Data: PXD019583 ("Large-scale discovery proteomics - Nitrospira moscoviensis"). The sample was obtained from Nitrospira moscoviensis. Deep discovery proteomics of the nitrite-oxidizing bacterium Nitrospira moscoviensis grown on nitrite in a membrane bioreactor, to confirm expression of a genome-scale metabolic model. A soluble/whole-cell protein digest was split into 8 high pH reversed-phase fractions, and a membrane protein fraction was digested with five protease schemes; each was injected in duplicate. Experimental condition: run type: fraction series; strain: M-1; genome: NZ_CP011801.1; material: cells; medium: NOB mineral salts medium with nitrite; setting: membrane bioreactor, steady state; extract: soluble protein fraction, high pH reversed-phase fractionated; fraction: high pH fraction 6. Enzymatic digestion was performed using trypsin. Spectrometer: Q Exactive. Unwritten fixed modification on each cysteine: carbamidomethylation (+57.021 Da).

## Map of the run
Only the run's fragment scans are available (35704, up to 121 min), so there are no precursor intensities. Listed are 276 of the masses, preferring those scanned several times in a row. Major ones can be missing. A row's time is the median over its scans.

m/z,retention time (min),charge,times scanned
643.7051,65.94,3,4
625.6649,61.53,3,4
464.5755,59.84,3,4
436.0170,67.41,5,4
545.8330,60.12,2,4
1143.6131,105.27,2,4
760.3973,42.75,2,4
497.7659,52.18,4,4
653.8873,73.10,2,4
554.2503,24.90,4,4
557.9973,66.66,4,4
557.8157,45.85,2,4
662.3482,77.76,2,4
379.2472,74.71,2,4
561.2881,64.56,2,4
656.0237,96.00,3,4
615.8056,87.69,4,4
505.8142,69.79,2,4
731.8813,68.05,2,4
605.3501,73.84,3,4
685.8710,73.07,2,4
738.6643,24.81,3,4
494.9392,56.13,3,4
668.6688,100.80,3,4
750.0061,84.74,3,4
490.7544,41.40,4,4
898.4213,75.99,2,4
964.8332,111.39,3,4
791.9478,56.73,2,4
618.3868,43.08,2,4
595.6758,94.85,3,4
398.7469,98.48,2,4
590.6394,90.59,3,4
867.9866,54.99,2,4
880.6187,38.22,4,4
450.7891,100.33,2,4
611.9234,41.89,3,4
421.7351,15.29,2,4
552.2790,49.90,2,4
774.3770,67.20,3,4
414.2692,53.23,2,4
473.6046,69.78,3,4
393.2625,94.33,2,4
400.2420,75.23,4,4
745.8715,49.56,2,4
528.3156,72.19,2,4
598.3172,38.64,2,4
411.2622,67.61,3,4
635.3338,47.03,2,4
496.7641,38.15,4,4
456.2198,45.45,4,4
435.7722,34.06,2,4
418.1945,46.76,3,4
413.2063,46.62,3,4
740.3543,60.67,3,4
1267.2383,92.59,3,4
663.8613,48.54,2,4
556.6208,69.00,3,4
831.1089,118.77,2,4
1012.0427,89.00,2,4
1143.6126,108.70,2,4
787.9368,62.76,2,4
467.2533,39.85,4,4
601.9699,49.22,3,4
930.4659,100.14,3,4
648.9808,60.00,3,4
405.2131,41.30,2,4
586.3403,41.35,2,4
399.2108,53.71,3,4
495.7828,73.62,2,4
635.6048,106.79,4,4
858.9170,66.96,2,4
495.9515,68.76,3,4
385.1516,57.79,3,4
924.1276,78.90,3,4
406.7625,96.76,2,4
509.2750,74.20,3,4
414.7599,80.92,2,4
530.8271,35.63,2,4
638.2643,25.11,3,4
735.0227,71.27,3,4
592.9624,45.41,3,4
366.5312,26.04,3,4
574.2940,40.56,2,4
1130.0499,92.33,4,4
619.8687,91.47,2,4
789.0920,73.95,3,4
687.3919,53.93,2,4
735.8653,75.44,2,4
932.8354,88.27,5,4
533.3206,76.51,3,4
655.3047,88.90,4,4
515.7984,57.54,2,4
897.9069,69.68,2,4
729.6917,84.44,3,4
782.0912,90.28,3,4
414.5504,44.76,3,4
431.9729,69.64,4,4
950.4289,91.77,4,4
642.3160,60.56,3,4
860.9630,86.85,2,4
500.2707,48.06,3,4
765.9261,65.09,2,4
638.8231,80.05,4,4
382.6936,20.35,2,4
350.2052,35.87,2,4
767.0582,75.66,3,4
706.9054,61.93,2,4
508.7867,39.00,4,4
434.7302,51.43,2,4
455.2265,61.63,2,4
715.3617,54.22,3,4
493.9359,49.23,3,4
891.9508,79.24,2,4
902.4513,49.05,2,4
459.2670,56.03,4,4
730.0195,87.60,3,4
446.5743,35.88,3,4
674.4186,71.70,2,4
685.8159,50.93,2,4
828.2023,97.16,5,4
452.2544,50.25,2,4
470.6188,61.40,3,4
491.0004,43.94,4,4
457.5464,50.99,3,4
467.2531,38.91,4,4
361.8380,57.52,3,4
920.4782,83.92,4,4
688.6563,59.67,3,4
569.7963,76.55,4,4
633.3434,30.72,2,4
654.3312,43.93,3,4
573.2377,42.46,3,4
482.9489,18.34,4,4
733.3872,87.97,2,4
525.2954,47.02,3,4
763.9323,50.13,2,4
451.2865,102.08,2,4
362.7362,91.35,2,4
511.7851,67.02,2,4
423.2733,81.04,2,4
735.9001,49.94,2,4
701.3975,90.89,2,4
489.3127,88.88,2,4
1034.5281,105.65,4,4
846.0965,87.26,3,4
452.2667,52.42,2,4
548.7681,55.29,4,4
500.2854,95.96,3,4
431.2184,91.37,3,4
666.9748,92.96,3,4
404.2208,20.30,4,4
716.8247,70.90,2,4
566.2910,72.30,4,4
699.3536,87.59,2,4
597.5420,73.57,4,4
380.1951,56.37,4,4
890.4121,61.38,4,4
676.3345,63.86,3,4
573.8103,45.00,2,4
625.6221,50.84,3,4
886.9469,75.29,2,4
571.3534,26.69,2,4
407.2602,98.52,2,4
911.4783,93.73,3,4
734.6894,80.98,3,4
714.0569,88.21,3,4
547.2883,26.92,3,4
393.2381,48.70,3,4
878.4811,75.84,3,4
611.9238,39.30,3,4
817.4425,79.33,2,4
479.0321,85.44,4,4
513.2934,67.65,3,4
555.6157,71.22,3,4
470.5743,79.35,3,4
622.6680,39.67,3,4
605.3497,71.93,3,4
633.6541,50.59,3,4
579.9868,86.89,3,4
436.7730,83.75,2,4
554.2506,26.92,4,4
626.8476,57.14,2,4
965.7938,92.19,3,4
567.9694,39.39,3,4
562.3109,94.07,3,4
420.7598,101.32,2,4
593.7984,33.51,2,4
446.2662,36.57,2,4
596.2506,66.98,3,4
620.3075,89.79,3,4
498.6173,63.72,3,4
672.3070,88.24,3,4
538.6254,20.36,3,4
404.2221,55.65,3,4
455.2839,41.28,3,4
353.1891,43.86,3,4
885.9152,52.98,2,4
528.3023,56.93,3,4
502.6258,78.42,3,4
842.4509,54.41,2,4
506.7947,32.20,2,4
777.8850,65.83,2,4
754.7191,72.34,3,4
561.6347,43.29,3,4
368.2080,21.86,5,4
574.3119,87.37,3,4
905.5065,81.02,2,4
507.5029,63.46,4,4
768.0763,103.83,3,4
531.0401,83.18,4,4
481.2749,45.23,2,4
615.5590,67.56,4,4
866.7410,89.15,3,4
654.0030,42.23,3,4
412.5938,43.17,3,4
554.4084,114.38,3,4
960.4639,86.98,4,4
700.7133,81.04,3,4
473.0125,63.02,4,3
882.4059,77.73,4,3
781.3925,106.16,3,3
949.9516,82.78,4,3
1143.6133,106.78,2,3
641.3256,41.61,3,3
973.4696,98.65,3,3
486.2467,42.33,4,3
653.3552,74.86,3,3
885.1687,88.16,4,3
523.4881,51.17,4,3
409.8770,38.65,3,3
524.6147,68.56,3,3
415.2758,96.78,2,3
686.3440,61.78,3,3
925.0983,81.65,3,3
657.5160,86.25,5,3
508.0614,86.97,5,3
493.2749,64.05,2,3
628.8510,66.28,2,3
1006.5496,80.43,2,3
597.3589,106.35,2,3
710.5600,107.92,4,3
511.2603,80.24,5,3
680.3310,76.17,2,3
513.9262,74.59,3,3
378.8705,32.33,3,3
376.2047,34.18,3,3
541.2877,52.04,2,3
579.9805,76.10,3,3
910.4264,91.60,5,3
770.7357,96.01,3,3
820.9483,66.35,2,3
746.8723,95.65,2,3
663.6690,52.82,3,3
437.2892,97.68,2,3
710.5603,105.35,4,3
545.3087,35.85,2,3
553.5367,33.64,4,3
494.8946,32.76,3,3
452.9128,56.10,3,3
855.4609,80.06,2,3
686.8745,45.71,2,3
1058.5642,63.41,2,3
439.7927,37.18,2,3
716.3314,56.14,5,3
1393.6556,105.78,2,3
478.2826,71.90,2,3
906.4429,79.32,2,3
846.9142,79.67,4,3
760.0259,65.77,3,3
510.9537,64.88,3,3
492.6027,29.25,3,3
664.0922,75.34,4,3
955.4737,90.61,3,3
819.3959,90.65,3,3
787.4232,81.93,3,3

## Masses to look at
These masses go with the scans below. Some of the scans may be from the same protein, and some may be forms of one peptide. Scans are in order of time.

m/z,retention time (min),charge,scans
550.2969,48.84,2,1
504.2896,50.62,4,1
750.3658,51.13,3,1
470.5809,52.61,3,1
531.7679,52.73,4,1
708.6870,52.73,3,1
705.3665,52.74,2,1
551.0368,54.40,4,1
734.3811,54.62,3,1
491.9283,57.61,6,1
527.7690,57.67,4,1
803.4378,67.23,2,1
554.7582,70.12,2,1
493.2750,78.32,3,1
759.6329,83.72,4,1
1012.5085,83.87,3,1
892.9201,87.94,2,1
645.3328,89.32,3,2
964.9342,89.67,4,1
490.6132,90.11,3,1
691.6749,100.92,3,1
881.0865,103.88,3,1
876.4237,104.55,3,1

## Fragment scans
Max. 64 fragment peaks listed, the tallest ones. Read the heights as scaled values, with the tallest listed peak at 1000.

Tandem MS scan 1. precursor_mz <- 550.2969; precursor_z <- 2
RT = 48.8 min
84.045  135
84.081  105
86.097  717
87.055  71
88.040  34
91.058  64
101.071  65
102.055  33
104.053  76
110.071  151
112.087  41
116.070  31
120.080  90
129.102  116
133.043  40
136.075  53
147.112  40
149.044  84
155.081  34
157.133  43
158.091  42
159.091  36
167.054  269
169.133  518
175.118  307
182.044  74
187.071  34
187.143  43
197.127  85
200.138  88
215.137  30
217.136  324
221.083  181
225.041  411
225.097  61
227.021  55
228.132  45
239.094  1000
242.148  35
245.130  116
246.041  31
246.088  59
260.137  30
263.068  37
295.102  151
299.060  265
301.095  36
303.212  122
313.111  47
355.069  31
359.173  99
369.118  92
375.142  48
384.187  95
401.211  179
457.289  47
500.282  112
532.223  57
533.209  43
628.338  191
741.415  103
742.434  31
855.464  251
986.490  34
Call: LMNLQVPER, probability 99%
Source protein: NADH-quinone oxidoreductase subunit D (nuoD, A0A0K2G6W7)
Explained peaks:
E-H2O immonium: 84.045
L/I immonium: 86.097
N immonium: 87.055
Q immonium: 101.071
E immonium: 102.055
M immonium: 104.053
R-NH3 immonium: 112.087
y1-NH3+: 158.091
y1+: 175.118
a2+: 217.136
b2+: 245.130
b3+: 359.173
y3-NH3+: 384.187
y3+: 401.211
y4+: 500.282
y5+: 628.338
y6+: 741.415
y7+: 855.464

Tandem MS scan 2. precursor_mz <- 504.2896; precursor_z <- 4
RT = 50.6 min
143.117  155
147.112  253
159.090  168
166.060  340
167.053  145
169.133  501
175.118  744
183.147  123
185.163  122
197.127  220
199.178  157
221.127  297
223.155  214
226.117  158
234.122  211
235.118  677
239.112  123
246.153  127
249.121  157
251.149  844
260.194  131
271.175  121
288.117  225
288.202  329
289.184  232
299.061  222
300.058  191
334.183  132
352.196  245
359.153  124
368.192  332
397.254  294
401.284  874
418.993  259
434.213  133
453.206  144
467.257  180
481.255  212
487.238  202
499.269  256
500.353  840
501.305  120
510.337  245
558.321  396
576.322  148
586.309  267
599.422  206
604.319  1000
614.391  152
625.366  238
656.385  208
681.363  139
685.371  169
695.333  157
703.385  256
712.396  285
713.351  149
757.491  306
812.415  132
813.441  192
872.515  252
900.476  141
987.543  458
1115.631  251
Call: HPGAAAVVPVKDDGTVVLIR, probability 99%
Source protein: GDP-mannose pyrophosphatase (nudF, A0A0K2G6W8)
Explained peaks:
int. VP-CO: 169.133
y1+: 175.118
int. VP: 197.127
int. PGA: 226.117
b2+: 235.118
y2-NH3+: 271.175
y2+: 288.202
b8++: 352.196
int. KDD: 359.153
int. PGAAA: 368.192
y3+: 401.284
b5+: 434.213
int. PGAAAV: 467.257
b6-H2O+: 487.238
y4+: 500.353
y10++: 558.321
b18+++: 576.322
b7-H2O+: 586.309
y5+: 599.422
b7+: 604.319
y12++: 656.385
b8-H2O+: 685.371
b8+: 703.385
y7+: 757.491
y8+: 872.515
y9+: 987.543
y10+: 1115.631
Further peaks fit a co-eluting peptide: IHTFLSTSDIHLK [z=3] - y1+ 147.112, b2+ 251.149, y2+ 260.194, y3+ 397.254, y4+ 510.337, y5+ 625.366, y6+ 712.396, y7+ 813.441, y8+ 900.476

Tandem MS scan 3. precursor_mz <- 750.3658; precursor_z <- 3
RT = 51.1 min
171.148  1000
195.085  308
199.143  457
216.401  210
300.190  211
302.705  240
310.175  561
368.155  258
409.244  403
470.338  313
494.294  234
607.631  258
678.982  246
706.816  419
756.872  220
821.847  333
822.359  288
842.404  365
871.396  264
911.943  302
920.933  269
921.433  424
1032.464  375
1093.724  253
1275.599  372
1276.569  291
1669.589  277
Call: VVTEHGWFAARPSGTEDVYK, probability 90%
Source protein: Phosphoglucomutase (pgm, A0A0K2GD12)
Explained peaks:
a2+: 171.148
b2+: 199.143
b3+: 300.190
y2+: 310.175
int. TEH: 368.155
y3+: 409.244
y15++: 842.404
b17++: 920.933
b17++ isotope: 921.433

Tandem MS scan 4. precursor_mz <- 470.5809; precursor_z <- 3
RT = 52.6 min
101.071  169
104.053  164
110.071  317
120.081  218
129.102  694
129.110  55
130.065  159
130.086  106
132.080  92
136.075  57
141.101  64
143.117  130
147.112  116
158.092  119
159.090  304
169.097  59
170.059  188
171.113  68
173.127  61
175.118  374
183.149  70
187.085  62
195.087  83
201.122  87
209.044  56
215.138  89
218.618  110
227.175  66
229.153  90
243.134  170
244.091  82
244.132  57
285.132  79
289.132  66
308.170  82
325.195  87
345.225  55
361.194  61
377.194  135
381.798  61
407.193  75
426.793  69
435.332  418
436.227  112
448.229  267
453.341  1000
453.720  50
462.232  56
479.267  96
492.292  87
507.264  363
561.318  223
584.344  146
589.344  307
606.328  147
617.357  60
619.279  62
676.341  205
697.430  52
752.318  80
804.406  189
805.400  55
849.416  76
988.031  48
Call: HGLQAVQDLAAMR, probability 99%
Source protein: Stress-induced protein (NITMOv2_2080, A0A0K2GD28)
Explained peaks:
Q immonium: 101.071
M immonium: 104.053
H immonium: 110.071
y1-NH3+: 158.092
y1+: 175.118
b2+: 195.087
b4++: 218.618
y2-NH3+: 289.132
b3+: 308.170
y3+: 377.194
b4+: 436.227
y4+: 448.229
a5+: 479.267
b5+: 507.264
y5+: 561.318
b6+: 606.328
y6+: 676.341
b8+: 849.416

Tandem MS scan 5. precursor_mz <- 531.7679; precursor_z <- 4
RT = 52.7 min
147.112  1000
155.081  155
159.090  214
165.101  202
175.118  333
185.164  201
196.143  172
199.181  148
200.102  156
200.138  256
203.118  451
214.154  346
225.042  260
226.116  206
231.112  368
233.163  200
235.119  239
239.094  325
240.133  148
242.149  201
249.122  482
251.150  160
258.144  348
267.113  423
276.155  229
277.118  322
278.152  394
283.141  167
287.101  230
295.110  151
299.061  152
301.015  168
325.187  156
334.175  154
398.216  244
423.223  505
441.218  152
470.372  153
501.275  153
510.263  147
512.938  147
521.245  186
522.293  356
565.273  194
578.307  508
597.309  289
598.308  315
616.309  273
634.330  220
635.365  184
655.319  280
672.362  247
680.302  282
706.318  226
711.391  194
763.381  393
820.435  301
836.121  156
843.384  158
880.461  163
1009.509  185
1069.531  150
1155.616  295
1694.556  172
Call: M(ox)FEFQAAKPGTHQIVFEK, probability 90%
Source protein: Proteinase inhibitor I42 chagasin domain-containing protein (NITMOv2_4487, A0A0K2GIU6)
Explained peaks:
y1+: 147.112
b2-CH4SO+: 231.112
y2-H2O+: 258.144
a2+: 267.113
y2+: 276.155
b2+: 295.110
y3+: 423.223
y8++: 501.275
int. PGTHQ: 521.245
y4+: 522.293
y10++: 578.307
int. PGTHQI: 634.330
y5+: 635.365
b6-CH4SO+: 706.318
y10+: 1155.616

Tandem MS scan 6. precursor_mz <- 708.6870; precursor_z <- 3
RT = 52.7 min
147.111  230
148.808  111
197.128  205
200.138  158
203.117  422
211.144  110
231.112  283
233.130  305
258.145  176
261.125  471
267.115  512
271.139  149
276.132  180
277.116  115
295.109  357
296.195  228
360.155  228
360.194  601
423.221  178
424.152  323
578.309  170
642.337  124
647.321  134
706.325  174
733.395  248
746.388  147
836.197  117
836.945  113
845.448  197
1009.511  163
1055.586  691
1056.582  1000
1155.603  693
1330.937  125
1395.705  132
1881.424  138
The same neutral mass as scan 5, at another charge and at about the same time. The peaks in common include that scan's b2+, y1+, y3+, y10+ and y10++.
Call: M(ox)FEFQAAKPGTHQIVFEK, probability 90%
Source protein: Proteinase inhibitor I42 chagasin domain-containing protein (NITMOv2_4487, A0A0K2GIU6)
Explained peaks:
y1+: 147.111
b2-CH4SO+: 231.112
y2-H2O+: 258.145
a2+: 267.115
int. QAA: 271.139
b2+: 295.109
b3-CH4SO+: 360.155
y3+: 423.221
b3+: 424.152
y10++: 578.309
y10+: 1155.603

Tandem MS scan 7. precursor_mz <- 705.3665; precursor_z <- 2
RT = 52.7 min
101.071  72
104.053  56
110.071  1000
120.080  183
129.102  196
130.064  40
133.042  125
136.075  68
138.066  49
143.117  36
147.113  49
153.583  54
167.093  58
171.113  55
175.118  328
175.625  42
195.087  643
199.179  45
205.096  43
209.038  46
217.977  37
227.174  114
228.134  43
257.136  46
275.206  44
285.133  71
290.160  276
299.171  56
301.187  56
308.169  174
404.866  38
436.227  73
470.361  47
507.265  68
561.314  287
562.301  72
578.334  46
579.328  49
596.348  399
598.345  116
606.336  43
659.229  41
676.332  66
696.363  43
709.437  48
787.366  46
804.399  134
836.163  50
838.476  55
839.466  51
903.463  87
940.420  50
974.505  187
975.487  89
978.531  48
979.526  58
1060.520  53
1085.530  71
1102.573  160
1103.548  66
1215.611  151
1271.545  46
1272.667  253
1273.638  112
Same neutral mass as scan 4, at another charge and at about the same time. Recurring here: scan 4's b2+, b3+, b4+, b5+, b6+, y1+ and y5+.
Call: HGLQAVQDLAAMR, probability 99%
Source protein: Stress-induced protein (NITMOv2_2080, A0A0K2GD28)
Explained peaks:
Q immonium: 101.071
M immonium: 104.053
H immonium: 110.071
int. GL-CO: 143.117
a2+: 167.093
int. GL: 171.113
y1+: 175.118
b2+: 195.087
int. VQ: 228.134
b3-H2O+: 290.160
int. GLQ: 299.171
b3+: 308.169
b4+: 436.227
b5+: 507.265
y5+: 561.314
a6+: 578.334
b6+: 606.336
prec-H2O++: 696.363
y7-NH3+: 787.366
y7+: 804.399
y8+: 903.463
y9+: 974.505
y10-NH3+: 1085.530
y12+: 1272.667

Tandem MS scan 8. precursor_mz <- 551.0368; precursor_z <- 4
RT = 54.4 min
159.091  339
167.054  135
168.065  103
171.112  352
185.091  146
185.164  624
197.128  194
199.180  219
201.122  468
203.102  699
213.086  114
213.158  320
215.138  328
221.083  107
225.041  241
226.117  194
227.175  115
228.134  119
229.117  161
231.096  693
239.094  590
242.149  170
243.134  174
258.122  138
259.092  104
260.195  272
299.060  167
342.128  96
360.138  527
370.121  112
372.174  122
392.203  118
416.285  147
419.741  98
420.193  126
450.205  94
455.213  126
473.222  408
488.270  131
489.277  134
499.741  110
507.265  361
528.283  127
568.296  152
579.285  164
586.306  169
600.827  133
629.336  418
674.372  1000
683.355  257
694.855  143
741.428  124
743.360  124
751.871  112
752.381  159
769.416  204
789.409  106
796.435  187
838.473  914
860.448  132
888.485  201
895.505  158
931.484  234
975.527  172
Call: TEELLLNMGPQHPSTHGVLK, probability 99%
Source protein: NADH-quinone oxidoreductase subunit D (nuoD, A0A0K2G6W7)
Explained peaks:
a2+: 203.102
b2-H2O+: 213.086
b2+: 231.096
y2+: 260.195
b3-H2O+: 342.128
b3+: 360.138
int. EEL: 372.174
y4+: 416.285
y8++: 419.741
int. QHPS: 450.205
b4-H2O+: 455.213
b4+: 473.222
y9++: 488.270
b5-H2O+: 568.296
int. PSTHGV: 579.285
b5+: 586.306
y11++: 600.827
y12++: 629.336
y13++: 694.855
y7+: 741.428
y14-NH3++: 743.360
y14++: 751.871
y8+: 838.473
y9+: 975.527

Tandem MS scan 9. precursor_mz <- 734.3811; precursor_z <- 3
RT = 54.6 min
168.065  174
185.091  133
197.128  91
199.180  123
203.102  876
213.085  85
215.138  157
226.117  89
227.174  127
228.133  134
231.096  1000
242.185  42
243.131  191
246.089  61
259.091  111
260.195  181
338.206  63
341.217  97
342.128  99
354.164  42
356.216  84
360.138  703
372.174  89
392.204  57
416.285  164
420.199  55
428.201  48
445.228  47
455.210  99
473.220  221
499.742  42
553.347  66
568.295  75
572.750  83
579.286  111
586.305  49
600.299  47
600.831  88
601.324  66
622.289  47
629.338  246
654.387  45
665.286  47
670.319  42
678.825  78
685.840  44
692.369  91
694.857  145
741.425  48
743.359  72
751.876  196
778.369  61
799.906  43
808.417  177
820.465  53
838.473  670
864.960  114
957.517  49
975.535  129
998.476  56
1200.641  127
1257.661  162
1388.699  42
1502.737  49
The same neutral mass as scan 8, in a different charge state and at about the same time. Shared peaks include that scan's y4+, y7+, y8+, y9+, y11++, y12++, y13++ and y14++.
Call: TEELLLNMGPQHPSTHGVLK, probability 99%
Source protein: NADH-quinone oxidoreductase subunit D (nuoD, A0A0K2G6W7)
Explained peaks:
int. PS: 185.091
int. LL-CO: 199.180
a2+: 203.102
b2-H2O+: 213.085
int. EL-CO: 215.138
int. PQ: 226.117
int. LL: 227.174
int. LN: 228.133
b2+: 231.096
y2-H2O+: 242.185
int. EL: 243.131
int. NM: 246.089
int. EE: 259.091
y2+: 260.195
int. ELL-H2O: 338.206
int. LLN: 341.217
b3-H2O+: 342.128
int. EEL-H2O: 354.164
int. ELL: 356.216
b3+: 360.138
int. EEL: 372.174
y4+: 416.285
int. GPQH: 420.199
a4+: 445.228
b4-H2O+: 455.210
b4+: 473.220
y5+: 553.347
b5-H2O+: 568.295
int. PSTHGV: 579.286
b5+: 586.305
y11++: 600.831
y12++: 629.338
y6+: 654.387
y13++: 694.857
y7+: 741.425
y14-NH3++: 743.359
y14++: 751.876
y15-NH3++: 799.906
y15++: 808.417
y8-H2O+: 820.465
y8+: 838.473
y16++: 864.960
y9-H2O+: 957.517
y9+: 975.535
y11+: 1200.641
y12+: 1257.661
y13+: 1388.699
y14+: 1502.737

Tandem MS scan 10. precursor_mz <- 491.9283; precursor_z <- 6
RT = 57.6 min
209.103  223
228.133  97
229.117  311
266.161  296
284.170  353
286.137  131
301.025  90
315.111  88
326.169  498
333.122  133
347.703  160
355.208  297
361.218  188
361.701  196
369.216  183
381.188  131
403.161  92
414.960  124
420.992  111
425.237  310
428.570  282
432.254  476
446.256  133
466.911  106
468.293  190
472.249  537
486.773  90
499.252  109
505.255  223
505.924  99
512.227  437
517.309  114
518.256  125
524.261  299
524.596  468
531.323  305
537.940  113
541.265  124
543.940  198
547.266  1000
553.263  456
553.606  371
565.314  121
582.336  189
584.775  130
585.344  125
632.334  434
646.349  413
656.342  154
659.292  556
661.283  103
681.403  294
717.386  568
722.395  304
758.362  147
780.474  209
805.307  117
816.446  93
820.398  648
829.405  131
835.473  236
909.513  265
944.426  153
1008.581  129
Call: SRLDLHLHTTHSDGSLAPVEVVNLAHK, probability 99%
Source protein: Phosphoesterase (trpH, A0A0K2GB99)
Explained peaks:
y2-H2O+: 266.161
y2+: 284.170
int. PVE: 326.169
y3+: 355.208
b6++: 361.701
y10+++: 369.216
int. PVEV: 425.237
y8-H2O++: 446.256
b12+++: 466.911
y4+: 468.293
b4+: 472.249
b8++: 486.773
b13+++: 505.255
b14+++: 524.261
b14+++ isotope: 524.596
y5-NH3+: 565.314
y5+: 582.336
b11++: 656.342
y6+: 681.403
b6+: 722.395
y7+: 780.474
b15-H2O++: 820.398
b15++: 829.405
b7+: 835.473
y8+: 909.513
y9+: 1008.581

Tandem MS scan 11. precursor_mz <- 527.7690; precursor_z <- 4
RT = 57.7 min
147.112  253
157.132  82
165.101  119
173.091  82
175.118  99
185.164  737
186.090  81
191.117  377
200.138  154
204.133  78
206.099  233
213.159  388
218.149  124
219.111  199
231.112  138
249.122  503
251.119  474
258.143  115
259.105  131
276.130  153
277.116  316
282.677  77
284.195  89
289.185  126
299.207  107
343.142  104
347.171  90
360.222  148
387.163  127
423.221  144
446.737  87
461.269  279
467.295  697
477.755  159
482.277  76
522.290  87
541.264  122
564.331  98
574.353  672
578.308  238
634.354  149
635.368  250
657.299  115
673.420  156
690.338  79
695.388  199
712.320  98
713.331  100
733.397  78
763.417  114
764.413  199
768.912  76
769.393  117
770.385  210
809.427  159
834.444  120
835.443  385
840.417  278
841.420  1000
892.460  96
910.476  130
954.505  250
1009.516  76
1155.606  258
Against scan 6, the neutral mass is about 15.99 Da lighter. Recurring here: that scan's y1+, y3+, y10+ and y10++.
Call: MFEFQAAKPGTHQIVFEK, probability 90%
Source protein: Proteinase inhibitor I42 chagasin domain-containing protein (NITMOv2_4487, A0A0K2GIU6)
Explained peaks:
y1+: 147.112
a2+: 251.119
y2-H2O+: 258.143
y3+: 423.221
y4+: 522.290
y10++: 578.308
y5+: 635.368
y14-NH3++: 768.912
y10+: 1155.606
Further peaks fit a co-eluting peptide: KGLPAPMNTVLTAAAK [z=3] - y2+ 218.149, y3+ 289.185, b3+ 299.207, y4+ 360.222, y5+ 461.269, b5+ 467.295, y6+ 574.353, y7+ 673.420, b7+ 695.388, b8+ 809.427, b9+ 910.476

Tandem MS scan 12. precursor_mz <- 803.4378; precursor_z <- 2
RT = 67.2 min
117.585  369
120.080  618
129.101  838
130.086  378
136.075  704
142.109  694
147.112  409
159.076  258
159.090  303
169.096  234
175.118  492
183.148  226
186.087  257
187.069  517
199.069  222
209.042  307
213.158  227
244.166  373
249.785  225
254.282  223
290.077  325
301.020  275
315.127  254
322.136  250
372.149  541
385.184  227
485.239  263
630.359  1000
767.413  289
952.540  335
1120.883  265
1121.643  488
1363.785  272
Call: DAQGLAVLAHPTWVK, probability 99%
Source protein: Phosphoesterase (trpH, A0A0K2GB99)
Explained peaks:
y1-H2O+: 129.101
y1-NH3+: 130.086
y1+: 147.112
a2+: 159.076
W immonium: 159.090
b2+: 187.069
b3+: 315.127
b4+: 372.149
int. PTW: 385.184
b5+: 485.239
y5+: 630.359
y6+: 767.413
y10+: 1121.643

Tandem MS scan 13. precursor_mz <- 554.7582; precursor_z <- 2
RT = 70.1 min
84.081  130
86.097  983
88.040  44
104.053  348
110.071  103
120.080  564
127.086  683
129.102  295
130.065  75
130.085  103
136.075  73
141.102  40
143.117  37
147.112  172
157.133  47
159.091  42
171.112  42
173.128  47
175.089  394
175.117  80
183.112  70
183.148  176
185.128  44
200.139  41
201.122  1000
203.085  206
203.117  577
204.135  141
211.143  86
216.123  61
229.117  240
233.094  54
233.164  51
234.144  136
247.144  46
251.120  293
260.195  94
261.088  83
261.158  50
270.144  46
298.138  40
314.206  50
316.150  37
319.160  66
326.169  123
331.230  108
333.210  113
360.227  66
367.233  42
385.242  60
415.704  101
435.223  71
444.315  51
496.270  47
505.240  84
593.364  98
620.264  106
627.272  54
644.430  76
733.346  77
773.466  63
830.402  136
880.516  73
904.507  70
Call: FMPLDWDGK, probability 99%
Source protein: Phosphoglucomutase (pgm, A0A0K2GD12)
Explained peaks:
K-NH3 immonium: 84.081
L/I immonium: 86.097
D immonium: 88.040
M immonium: 104.053
F immonium: 120.080
y1-H2O+: 129.102
y1-NH3+: 130.085
y1+: 147.112
W immonium: 159.091
y2+: 204.135
a2+: 251.120
y3+: 319.160
int. PLD: 326.169
y7++: 415.704
y4+: 505.240
y5+: 620.264
int. PLDWD: 627.272
y6+: 733.346
y7+: 830.402
Further peaks fit a co-eluting peptide: DLSTVFIVSK [z=2] - b2+ 229.117, y2+ 234.144, b3+ 316.150, y3+ 333.210, y5+ 593.364, y8+ 880.516

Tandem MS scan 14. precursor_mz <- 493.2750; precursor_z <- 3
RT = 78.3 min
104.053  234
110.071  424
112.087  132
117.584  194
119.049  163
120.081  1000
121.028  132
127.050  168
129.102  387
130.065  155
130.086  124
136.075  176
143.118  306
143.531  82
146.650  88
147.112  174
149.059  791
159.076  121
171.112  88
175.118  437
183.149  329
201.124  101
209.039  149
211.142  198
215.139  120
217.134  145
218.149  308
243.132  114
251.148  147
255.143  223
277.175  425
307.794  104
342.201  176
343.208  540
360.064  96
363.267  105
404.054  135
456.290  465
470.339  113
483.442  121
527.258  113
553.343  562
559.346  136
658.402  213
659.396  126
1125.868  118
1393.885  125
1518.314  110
Call: FEIHLDGIPLAPR, probability 90%
Source protein: Putative ATP dependent transcriptional activator (NITMOv2_1033, A0A0K2G9D5)
Explained peaks:
H immonium: 110.071
R-NH3 immonium: 112.087
F immonium: 120.081
y1+: 175.118
y2-NH3+: 255.143
y5++: 277.175
y3+: 343.208
y4+: 456.290
b4+: 527.258
y5+: 553.343

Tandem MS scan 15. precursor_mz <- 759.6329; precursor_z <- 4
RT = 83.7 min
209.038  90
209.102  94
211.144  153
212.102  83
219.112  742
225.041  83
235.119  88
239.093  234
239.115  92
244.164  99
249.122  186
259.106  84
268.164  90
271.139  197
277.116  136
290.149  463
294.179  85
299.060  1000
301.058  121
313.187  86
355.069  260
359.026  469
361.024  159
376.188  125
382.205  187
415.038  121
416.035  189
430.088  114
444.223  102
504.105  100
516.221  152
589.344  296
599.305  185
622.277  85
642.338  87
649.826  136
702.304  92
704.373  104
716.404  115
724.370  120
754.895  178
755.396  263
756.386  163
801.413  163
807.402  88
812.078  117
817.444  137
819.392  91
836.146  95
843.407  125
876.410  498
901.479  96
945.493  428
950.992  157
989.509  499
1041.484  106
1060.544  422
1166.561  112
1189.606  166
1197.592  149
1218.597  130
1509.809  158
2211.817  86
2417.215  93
Call: AFAAGALGEYGHPGGVAPLTHAIGDDMAIVR picked at isotope +1, probability 90%
Source protein: HEAT repeat domain-containing protein (NITMOv2_1181, A0A0K2GAI1)
Explained peaks:
int. PGG: 212.102
b2+: 219.112
int. VAP: 268.164
int. AAGA: 271.139
b3+: 290.149
int. AGAL: 313.187
int. PGGVA: 382.205
y5+: 589.344
y11++: 599.305
y12++: 649.826
y6+: 704.373
y14++: 754.895
y14++ isotope: 755.396
y7+: 819.392
y8+: 876.410
y19++: 945.493
y9+: 989.509
y10+: 1060.544
y11+: 1197.592

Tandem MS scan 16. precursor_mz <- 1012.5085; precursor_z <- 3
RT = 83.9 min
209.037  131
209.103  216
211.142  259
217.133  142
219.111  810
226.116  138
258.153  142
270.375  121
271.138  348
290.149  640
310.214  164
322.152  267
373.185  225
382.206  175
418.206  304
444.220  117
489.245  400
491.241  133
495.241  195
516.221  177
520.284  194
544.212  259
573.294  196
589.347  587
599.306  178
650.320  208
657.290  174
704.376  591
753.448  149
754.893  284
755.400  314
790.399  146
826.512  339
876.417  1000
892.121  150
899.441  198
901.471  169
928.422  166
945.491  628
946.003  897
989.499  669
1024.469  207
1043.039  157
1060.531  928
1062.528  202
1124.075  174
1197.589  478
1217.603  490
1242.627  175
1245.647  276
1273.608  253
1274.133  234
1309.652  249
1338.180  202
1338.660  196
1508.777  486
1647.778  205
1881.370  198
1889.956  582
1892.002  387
Call: AFAAGALGEYGHPGGVAPLTHAIGDDMAIVR picked at isotope +1, probability 90%
Source protein: HEAT repeat domain-containing protein (NITMOv2_1181, A0A0K2GAI1)
Explained peaks:
int. HA: 209.103
int. PL: 211.142
b2+: 219.111
int. AAGA: 271.138
b3+: 290.149
int. PGGVA: 382.206
b5+: 418.206
b6+: 489.245
int. PLTHA: 520.284
y5+: 589.347
y11++: 599.306
b14++: 650.320
y6+: 704.376
y14++: 754.893
y14++ isotope: 755.400
y15++: 790.399
y8+: 876.417
y19++: 945.491
y9+: 989.499
y10+: 1060.531
y22++: 1124.075
y11+: 1197.589
y14+: 1508.777
y19+: 1889.956

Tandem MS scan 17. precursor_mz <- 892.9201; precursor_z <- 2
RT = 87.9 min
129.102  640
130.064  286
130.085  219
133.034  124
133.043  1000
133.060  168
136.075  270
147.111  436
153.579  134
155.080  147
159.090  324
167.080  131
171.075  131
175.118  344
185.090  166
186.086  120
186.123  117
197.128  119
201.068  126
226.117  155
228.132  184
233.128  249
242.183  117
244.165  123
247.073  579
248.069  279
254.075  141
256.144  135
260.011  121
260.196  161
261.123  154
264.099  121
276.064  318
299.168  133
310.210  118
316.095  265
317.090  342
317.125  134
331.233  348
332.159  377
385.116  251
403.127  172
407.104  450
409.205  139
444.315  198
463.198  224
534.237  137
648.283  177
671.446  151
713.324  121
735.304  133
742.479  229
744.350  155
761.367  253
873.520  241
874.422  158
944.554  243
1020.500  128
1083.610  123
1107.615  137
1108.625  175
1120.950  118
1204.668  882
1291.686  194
Call: MDCSSPYAMANLIALK, probability 99%
Source protein: Phosphoglucomutase (pgm, A0A0K2GD12)
Explained peaks:
y1-H2O+: 129.102
y1-NH3+: 130.085
C(cam) immonium: 133.043
Y immonium: 136.075
y1+: 147.111
y2-H2O+: 242.183
b2+: 247.073
y2+: 260.196
int. ANL: 299.168
int. MAN: 317.125
y3+: 331.233
int. PYA: 332.159
b3+: 407.104
y4+: 444.315
int. PYAM: 463.198
int. PYAMA: 534.237
y6+: 671.446
y7+: 742.479
y14-NH3++: 761.367
y8+: 873.520
y9+: 944.554
y10+: 1107.615
y10+ isotope: 1108.625
y11+: 1204.668
y12+: 1291.686

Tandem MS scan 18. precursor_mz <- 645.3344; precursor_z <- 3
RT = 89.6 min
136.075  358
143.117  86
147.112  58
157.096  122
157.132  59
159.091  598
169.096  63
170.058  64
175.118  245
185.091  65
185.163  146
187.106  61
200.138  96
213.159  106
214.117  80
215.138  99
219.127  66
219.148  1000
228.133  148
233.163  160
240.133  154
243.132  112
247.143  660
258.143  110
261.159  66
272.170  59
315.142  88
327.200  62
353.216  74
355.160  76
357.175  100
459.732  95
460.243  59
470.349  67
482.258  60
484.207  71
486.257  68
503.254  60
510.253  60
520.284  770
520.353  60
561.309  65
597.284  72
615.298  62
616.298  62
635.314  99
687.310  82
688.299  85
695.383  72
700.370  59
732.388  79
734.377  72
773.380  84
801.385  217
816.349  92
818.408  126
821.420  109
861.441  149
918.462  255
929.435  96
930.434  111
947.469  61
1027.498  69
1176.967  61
Call: YGLNIEIVNPSVDPTFR, probability 90%
Source protein: Phosphoglucomutase (pgm, A0A0K2GD12)
Explained peaks:
Y immonium: 136.075
y1+: 175.118
int. IVN: 327.200
int. NIE: 357.175
y8++: 459.732
y4-NH3+: 503.254
y4+: 520.284
b5+: 561.309
int. PSVDPT: 597.284
y5+: 635.314
y6+: 734.377
y7+: 821.420
y8+: 918.462

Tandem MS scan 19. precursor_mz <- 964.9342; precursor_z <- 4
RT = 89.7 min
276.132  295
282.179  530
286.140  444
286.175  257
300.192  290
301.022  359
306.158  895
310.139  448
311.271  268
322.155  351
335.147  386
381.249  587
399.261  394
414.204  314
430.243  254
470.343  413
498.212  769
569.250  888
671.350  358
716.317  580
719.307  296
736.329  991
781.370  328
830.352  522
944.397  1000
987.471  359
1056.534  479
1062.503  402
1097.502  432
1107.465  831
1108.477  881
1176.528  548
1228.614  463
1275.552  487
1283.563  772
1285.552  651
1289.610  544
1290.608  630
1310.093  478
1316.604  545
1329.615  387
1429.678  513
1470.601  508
Call: LAEEGTYHQFIPHTDRLDYVCAMYNNFAYCR picked at isotope +2, probability 90%
Source protein: NADH-quinone oxidoreductase subunit D (nuoD, A0A0K2G6W7)
Explained peaks:
a3+: 286.175
y2+: 335.147
y3+: 498.212
y4+: 569.250
y5+: 716.317
y6+: 830.352
y7+: 944.397
b18++: 1062.503
y8+: 1107.465
y8+ isotope: 1108.477
b10+: 1176.528
y20++: 1283.563
b11+: 1289.610
b11+ isotope: 1290.608

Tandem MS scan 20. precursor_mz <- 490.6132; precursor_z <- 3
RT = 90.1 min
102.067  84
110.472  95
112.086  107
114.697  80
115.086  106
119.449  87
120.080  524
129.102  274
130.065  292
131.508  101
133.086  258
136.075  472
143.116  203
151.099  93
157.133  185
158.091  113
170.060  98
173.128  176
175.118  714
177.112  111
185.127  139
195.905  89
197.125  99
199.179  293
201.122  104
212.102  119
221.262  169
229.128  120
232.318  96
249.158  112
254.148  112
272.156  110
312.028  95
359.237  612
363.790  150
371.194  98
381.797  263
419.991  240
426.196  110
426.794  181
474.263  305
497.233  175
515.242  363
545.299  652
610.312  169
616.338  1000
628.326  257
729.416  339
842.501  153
Call: LGDASAILLAADLAR, probability 99%
Source protein: HEAT repeat domain-containing protein (NITMOv2_1181, A0A0K2GAI1)
Explained peaks:
R-NH3 immonium: 112.086
a2+: 143.116
int. AI-CO: 157.133
y1-NH3+: 158.091
y1+: 175.118
int. AI: 185.127
y2-NH3+: 229.128
int. SAI-H2O: 254.148
int. SAI: 272.156
y3+: 359.237
b5-H2O+: 426.196
y4+: 474.263
b6-H2O+: 497.233
b6+: 515.242
y5+: 545.299
b7-H2O+: 610.312
y6+: 616.338
b7+: 628.326
y7+: 729.416
y8+: 842.501

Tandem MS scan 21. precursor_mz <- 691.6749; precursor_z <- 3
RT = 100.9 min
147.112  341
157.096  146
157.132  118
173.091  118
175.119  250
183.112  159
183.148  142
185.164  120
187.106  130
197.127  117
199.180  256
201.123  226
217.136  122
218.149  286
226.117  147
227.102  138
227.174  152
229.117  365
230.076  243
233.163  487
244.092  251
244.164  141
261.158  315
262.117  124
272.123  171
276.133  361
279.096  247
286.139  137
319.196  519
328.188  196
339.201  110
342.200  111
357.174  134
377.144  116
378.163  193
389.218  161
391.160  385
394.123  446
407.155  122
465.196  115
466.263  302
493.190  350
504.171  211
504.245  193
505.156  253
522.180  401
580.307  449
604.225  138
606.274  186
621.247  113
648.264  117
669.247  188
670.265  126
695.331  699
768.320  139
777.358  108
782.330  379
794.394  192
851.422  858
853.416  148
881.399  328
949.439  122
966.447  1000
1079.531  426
Call: IFQDYDVIIDGVDNFTAK, probability 99%
Source protein: Molybdopterin-synthase adenylyltransferase (thiF, A0A0K2GCY6)
Explained peaks:
y1+: 147.112
int. GV: 157.096
int. TA: 173.091
int. II-CO: 199.180
y2-NH3+: 201.123
y2+: 218.149
int. II: 227.174
int. ID: 229.117
int. DN: 230.076
a2+: 233.163
int. QD: 244.092
b2+: 261.158
int. NF: 262.117
int. DGV: 272.123
int. FQ: 276.133
int. DY: 279.096
int. IDG: 286.139
y3+: 319.196
int. DVI: 328.188
int. IID: 342.200
int. DNF: 377.144
int. YDV: 378.163
b3+: 389.218
int. FQD: 391.160
int. DYD: 394.123
int. QDY: 407.155
y4+: 466.263
int. DYDV: 493.190
b4+: 504.245
int. QDYD: 522.180
y5+: 580.307
y6+: 695.331
b6+: 782.330
y7+: 794.394
y8+: 851.422
b7+: 881.399
y9+: 966.447
y10+: 1079.531

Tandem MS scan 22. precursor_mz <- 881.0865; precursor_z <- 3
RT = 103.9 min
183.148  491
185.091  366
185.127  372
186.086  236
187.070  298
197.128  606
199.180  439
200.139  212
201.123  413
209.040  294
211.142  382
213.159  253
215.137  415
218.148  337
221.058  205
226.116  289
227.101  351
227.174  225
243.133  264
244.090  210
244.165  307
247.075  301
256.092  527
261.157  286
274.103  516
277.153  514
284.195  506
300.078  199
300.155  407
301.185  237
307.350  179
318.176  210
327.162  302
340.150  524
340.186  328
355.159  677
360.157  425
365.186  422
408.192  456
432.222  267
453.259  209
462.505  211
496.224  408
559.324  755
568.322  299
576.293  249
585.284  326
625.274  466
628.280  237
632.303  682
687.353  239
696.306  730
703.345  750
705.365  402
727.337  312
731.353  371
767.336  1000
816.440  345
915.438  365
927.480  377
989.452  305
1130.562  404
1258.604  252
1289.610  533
Call: DGTVWTTDKDGIIMDLLAAEMM(ox)AK, probability 85%; else DGTVWTTDKDGIIMDLLAAEM(ox)MAK, probability 5%
The doubt is over which residue is modified.
Source protein: Phosphoglucomutase (pgm, A0A0K2GD12)
Explained peaks (top candidate):
y2-H2O+: 200.139
y2-NH3+: 201.123
y2+: 218.148
b3-H2O+: 256.092
b3+: 274.103
int. GII: 284.195
y3-CH4SO+: 301.185
y6-NH3++: 340.150
b4-H2O+: 355.159
int. IMD: 360.157
y3+: 365.186
y4+: 496.224
y5+: 625.274
y6-CH4SO+: 632.303
y6+: 696.306
y7-CH4SO+: 703.345
y7+: 767.336
b12+: 1289.610

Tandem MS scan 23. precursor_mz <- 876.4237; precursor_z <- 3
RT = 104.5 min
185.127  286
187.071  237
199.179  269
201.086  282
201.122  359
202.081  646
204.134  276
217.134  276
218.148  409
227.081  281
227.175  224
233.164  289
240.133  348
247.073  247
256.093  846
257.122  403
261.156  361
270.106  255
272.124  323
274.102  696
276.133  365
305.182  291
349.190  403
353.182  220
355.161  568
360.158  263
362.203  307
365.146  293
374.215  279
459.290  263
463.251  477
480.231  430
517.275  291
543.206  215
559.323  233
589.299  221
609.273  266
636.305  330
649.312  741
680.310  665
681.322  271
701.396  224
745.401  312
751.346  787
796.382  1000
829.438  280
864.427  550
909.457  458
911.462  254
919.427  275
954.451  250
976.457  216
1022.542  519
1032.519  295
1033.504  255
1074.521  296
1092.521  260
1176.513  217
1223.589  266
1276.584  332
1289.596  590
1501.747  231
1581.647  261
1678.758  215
Call: DGTVWTTDKDGIIMDLLAAEMMAK picked at isotope +2, probability 99%
Source protein: Phosphoglucomutase (pgm, A0A0K2GD12)
Explained peaks:
y2-NH3+: 201.122
y2+: 218.148
b3-H2O+: 256.093
int. AAE: 272.124
b3+: 274.102
y3+: 349.190
b4-H2O+: 355.161
int. IMD: 360.158
y4+: 480.231
y5+: 609.273
b12-H2O++: 636.305
y6+: 680.310
y7+: 751.346
y8+: 864.427
y10-H2O+: 1074.521
b11+: 1176.513
y11+: 1223.589
b12+: 1289.596

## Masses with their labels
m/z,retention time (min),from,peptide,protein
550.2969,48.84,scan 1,LMNLQVPER,nuoD
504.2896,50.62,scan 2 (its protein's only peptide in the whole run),HPGAAAVVPVKDDGTVVLIR,nudF (rests on one peptide)
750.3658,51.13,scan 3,VVTEHGWFAARPSGTEDVYK,pgm
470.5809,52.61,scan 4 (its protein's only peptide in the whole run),HGLQAVQDLAAMR,Stress-induced protein (A0A0K2GD28) (rests on one peptide)
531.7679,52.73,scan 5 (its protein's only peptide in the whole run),M(ox)FEFQAAKPGTHQIVFEK,Proteinase inhibitor I42 chagasin domain-containing protein (A0A0K2GIU6) (rests on one peptide)
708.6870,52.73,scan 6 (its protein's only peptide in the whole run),M(ox)FEFQAAKPGTHQIVFEK,Proteinase inhibitor I42 chagasin domain-containing protein (A0A0K2GIU6) (rests on one peptide)
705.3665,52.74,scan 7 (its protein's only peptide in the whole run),HGLQAVQDLAAMR,Stress-induced protein (A0A0K2GD28) (rests on one peptide)
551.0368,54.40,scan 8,TEELLLNMGPQHPSTHGVLK,nuoD
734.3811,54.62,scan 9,TEELLLNMGPQHPSTHGVLK,nuoD
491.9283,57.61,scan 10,SRLDLHLHTTHSDGSLAPVEVVNLAHK,trpH
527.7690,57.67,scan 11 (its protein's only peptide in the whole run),MFEFQAAKPGTHQIVFEK,Proteinase inhibitor I42 chagasin domain-containing protein (A0A0K2GIU6) (rests on one peptide)
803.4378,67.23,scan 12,DAQGLAVLAHPTWVK,trpH
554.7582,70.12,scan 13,FMPLDWDGK,pgm
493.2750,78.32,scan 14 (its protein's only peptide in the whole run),FEIHLDGIPLAPR,Putative ATP dependent transcriptional activator (A0A0K2G9D5) (rests on one peptide)
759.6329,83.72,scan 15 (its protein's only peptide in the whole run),AFAAGALGEYGHPGGVAPLTHAIGDDMAIVR picked at isotope +1,HEAT repeat domain-containing protein (A0A0K2GAI1) (rests on one peptide)
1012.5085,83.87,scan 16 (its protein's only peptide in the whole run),AFAAGALGEYGHPGGVAPLTHAIGDDMAIVR picked at isotope +1,HEAT repeat domain-containing protein (A0A0K2GAI1) (rests on one peptide)
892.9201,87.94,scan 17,MDCSSPYAMANLIALK,pgm
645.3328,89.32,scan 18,YGLNIEIVNPSVDPTFR,pgm
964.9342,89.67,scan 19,LAEEGTYHQFIPHTDRLDYVCAMYNNFAYCR picked at isotope +2,nuoD
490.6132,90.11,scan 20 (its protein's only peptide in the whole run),LGDASAILLAADLAR,HEAT repeat domain-containing protein (A0A0K2GAI1) (rests on one peptide)
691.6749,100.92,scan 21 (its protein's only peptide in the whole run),IFQDYDVIIDGVDNFTAK,thiF (rests on one peptide)
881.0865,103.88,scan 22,DGTVWTTDKDGIIMDLLAAEMM(ox)AK (site uncertain),pgm
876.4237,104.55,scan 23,DGTVWTTDKDGIIMDLLAAEMMAK picked at isotope +2,pgm

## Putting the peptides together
- Scans 1, 8, 9 and 19: 3 peptides of NADH-quinone oxidoreductase subunit D (nuoD, A0A0K2G6W7). These scans cover residues 28-47, 74-104 and 109-117 of its 414 residues.
- Scans 3, 13, 17, 18, 22 and 23: 5 peptides of Phosphoglucomutase (pgm, A0A0K2GD12). These scans cover residues 251-276, 279-294, 402-425 and 498-517 of its 547 residues.
- Scans 10 and 12: 2 peptides of Phosphoesterase (trpH, A0A0K2GB99). These scans cover residues 2-28 and 181-195 of its 283 residues.
- Scans 15, 16 and 20: 2 peptides of HEAT repeat domain-containing protein (NITMOv2_1181, A0A0K2GAI1). These scans cover residues 277-307 and 348-362 of its 453 residues.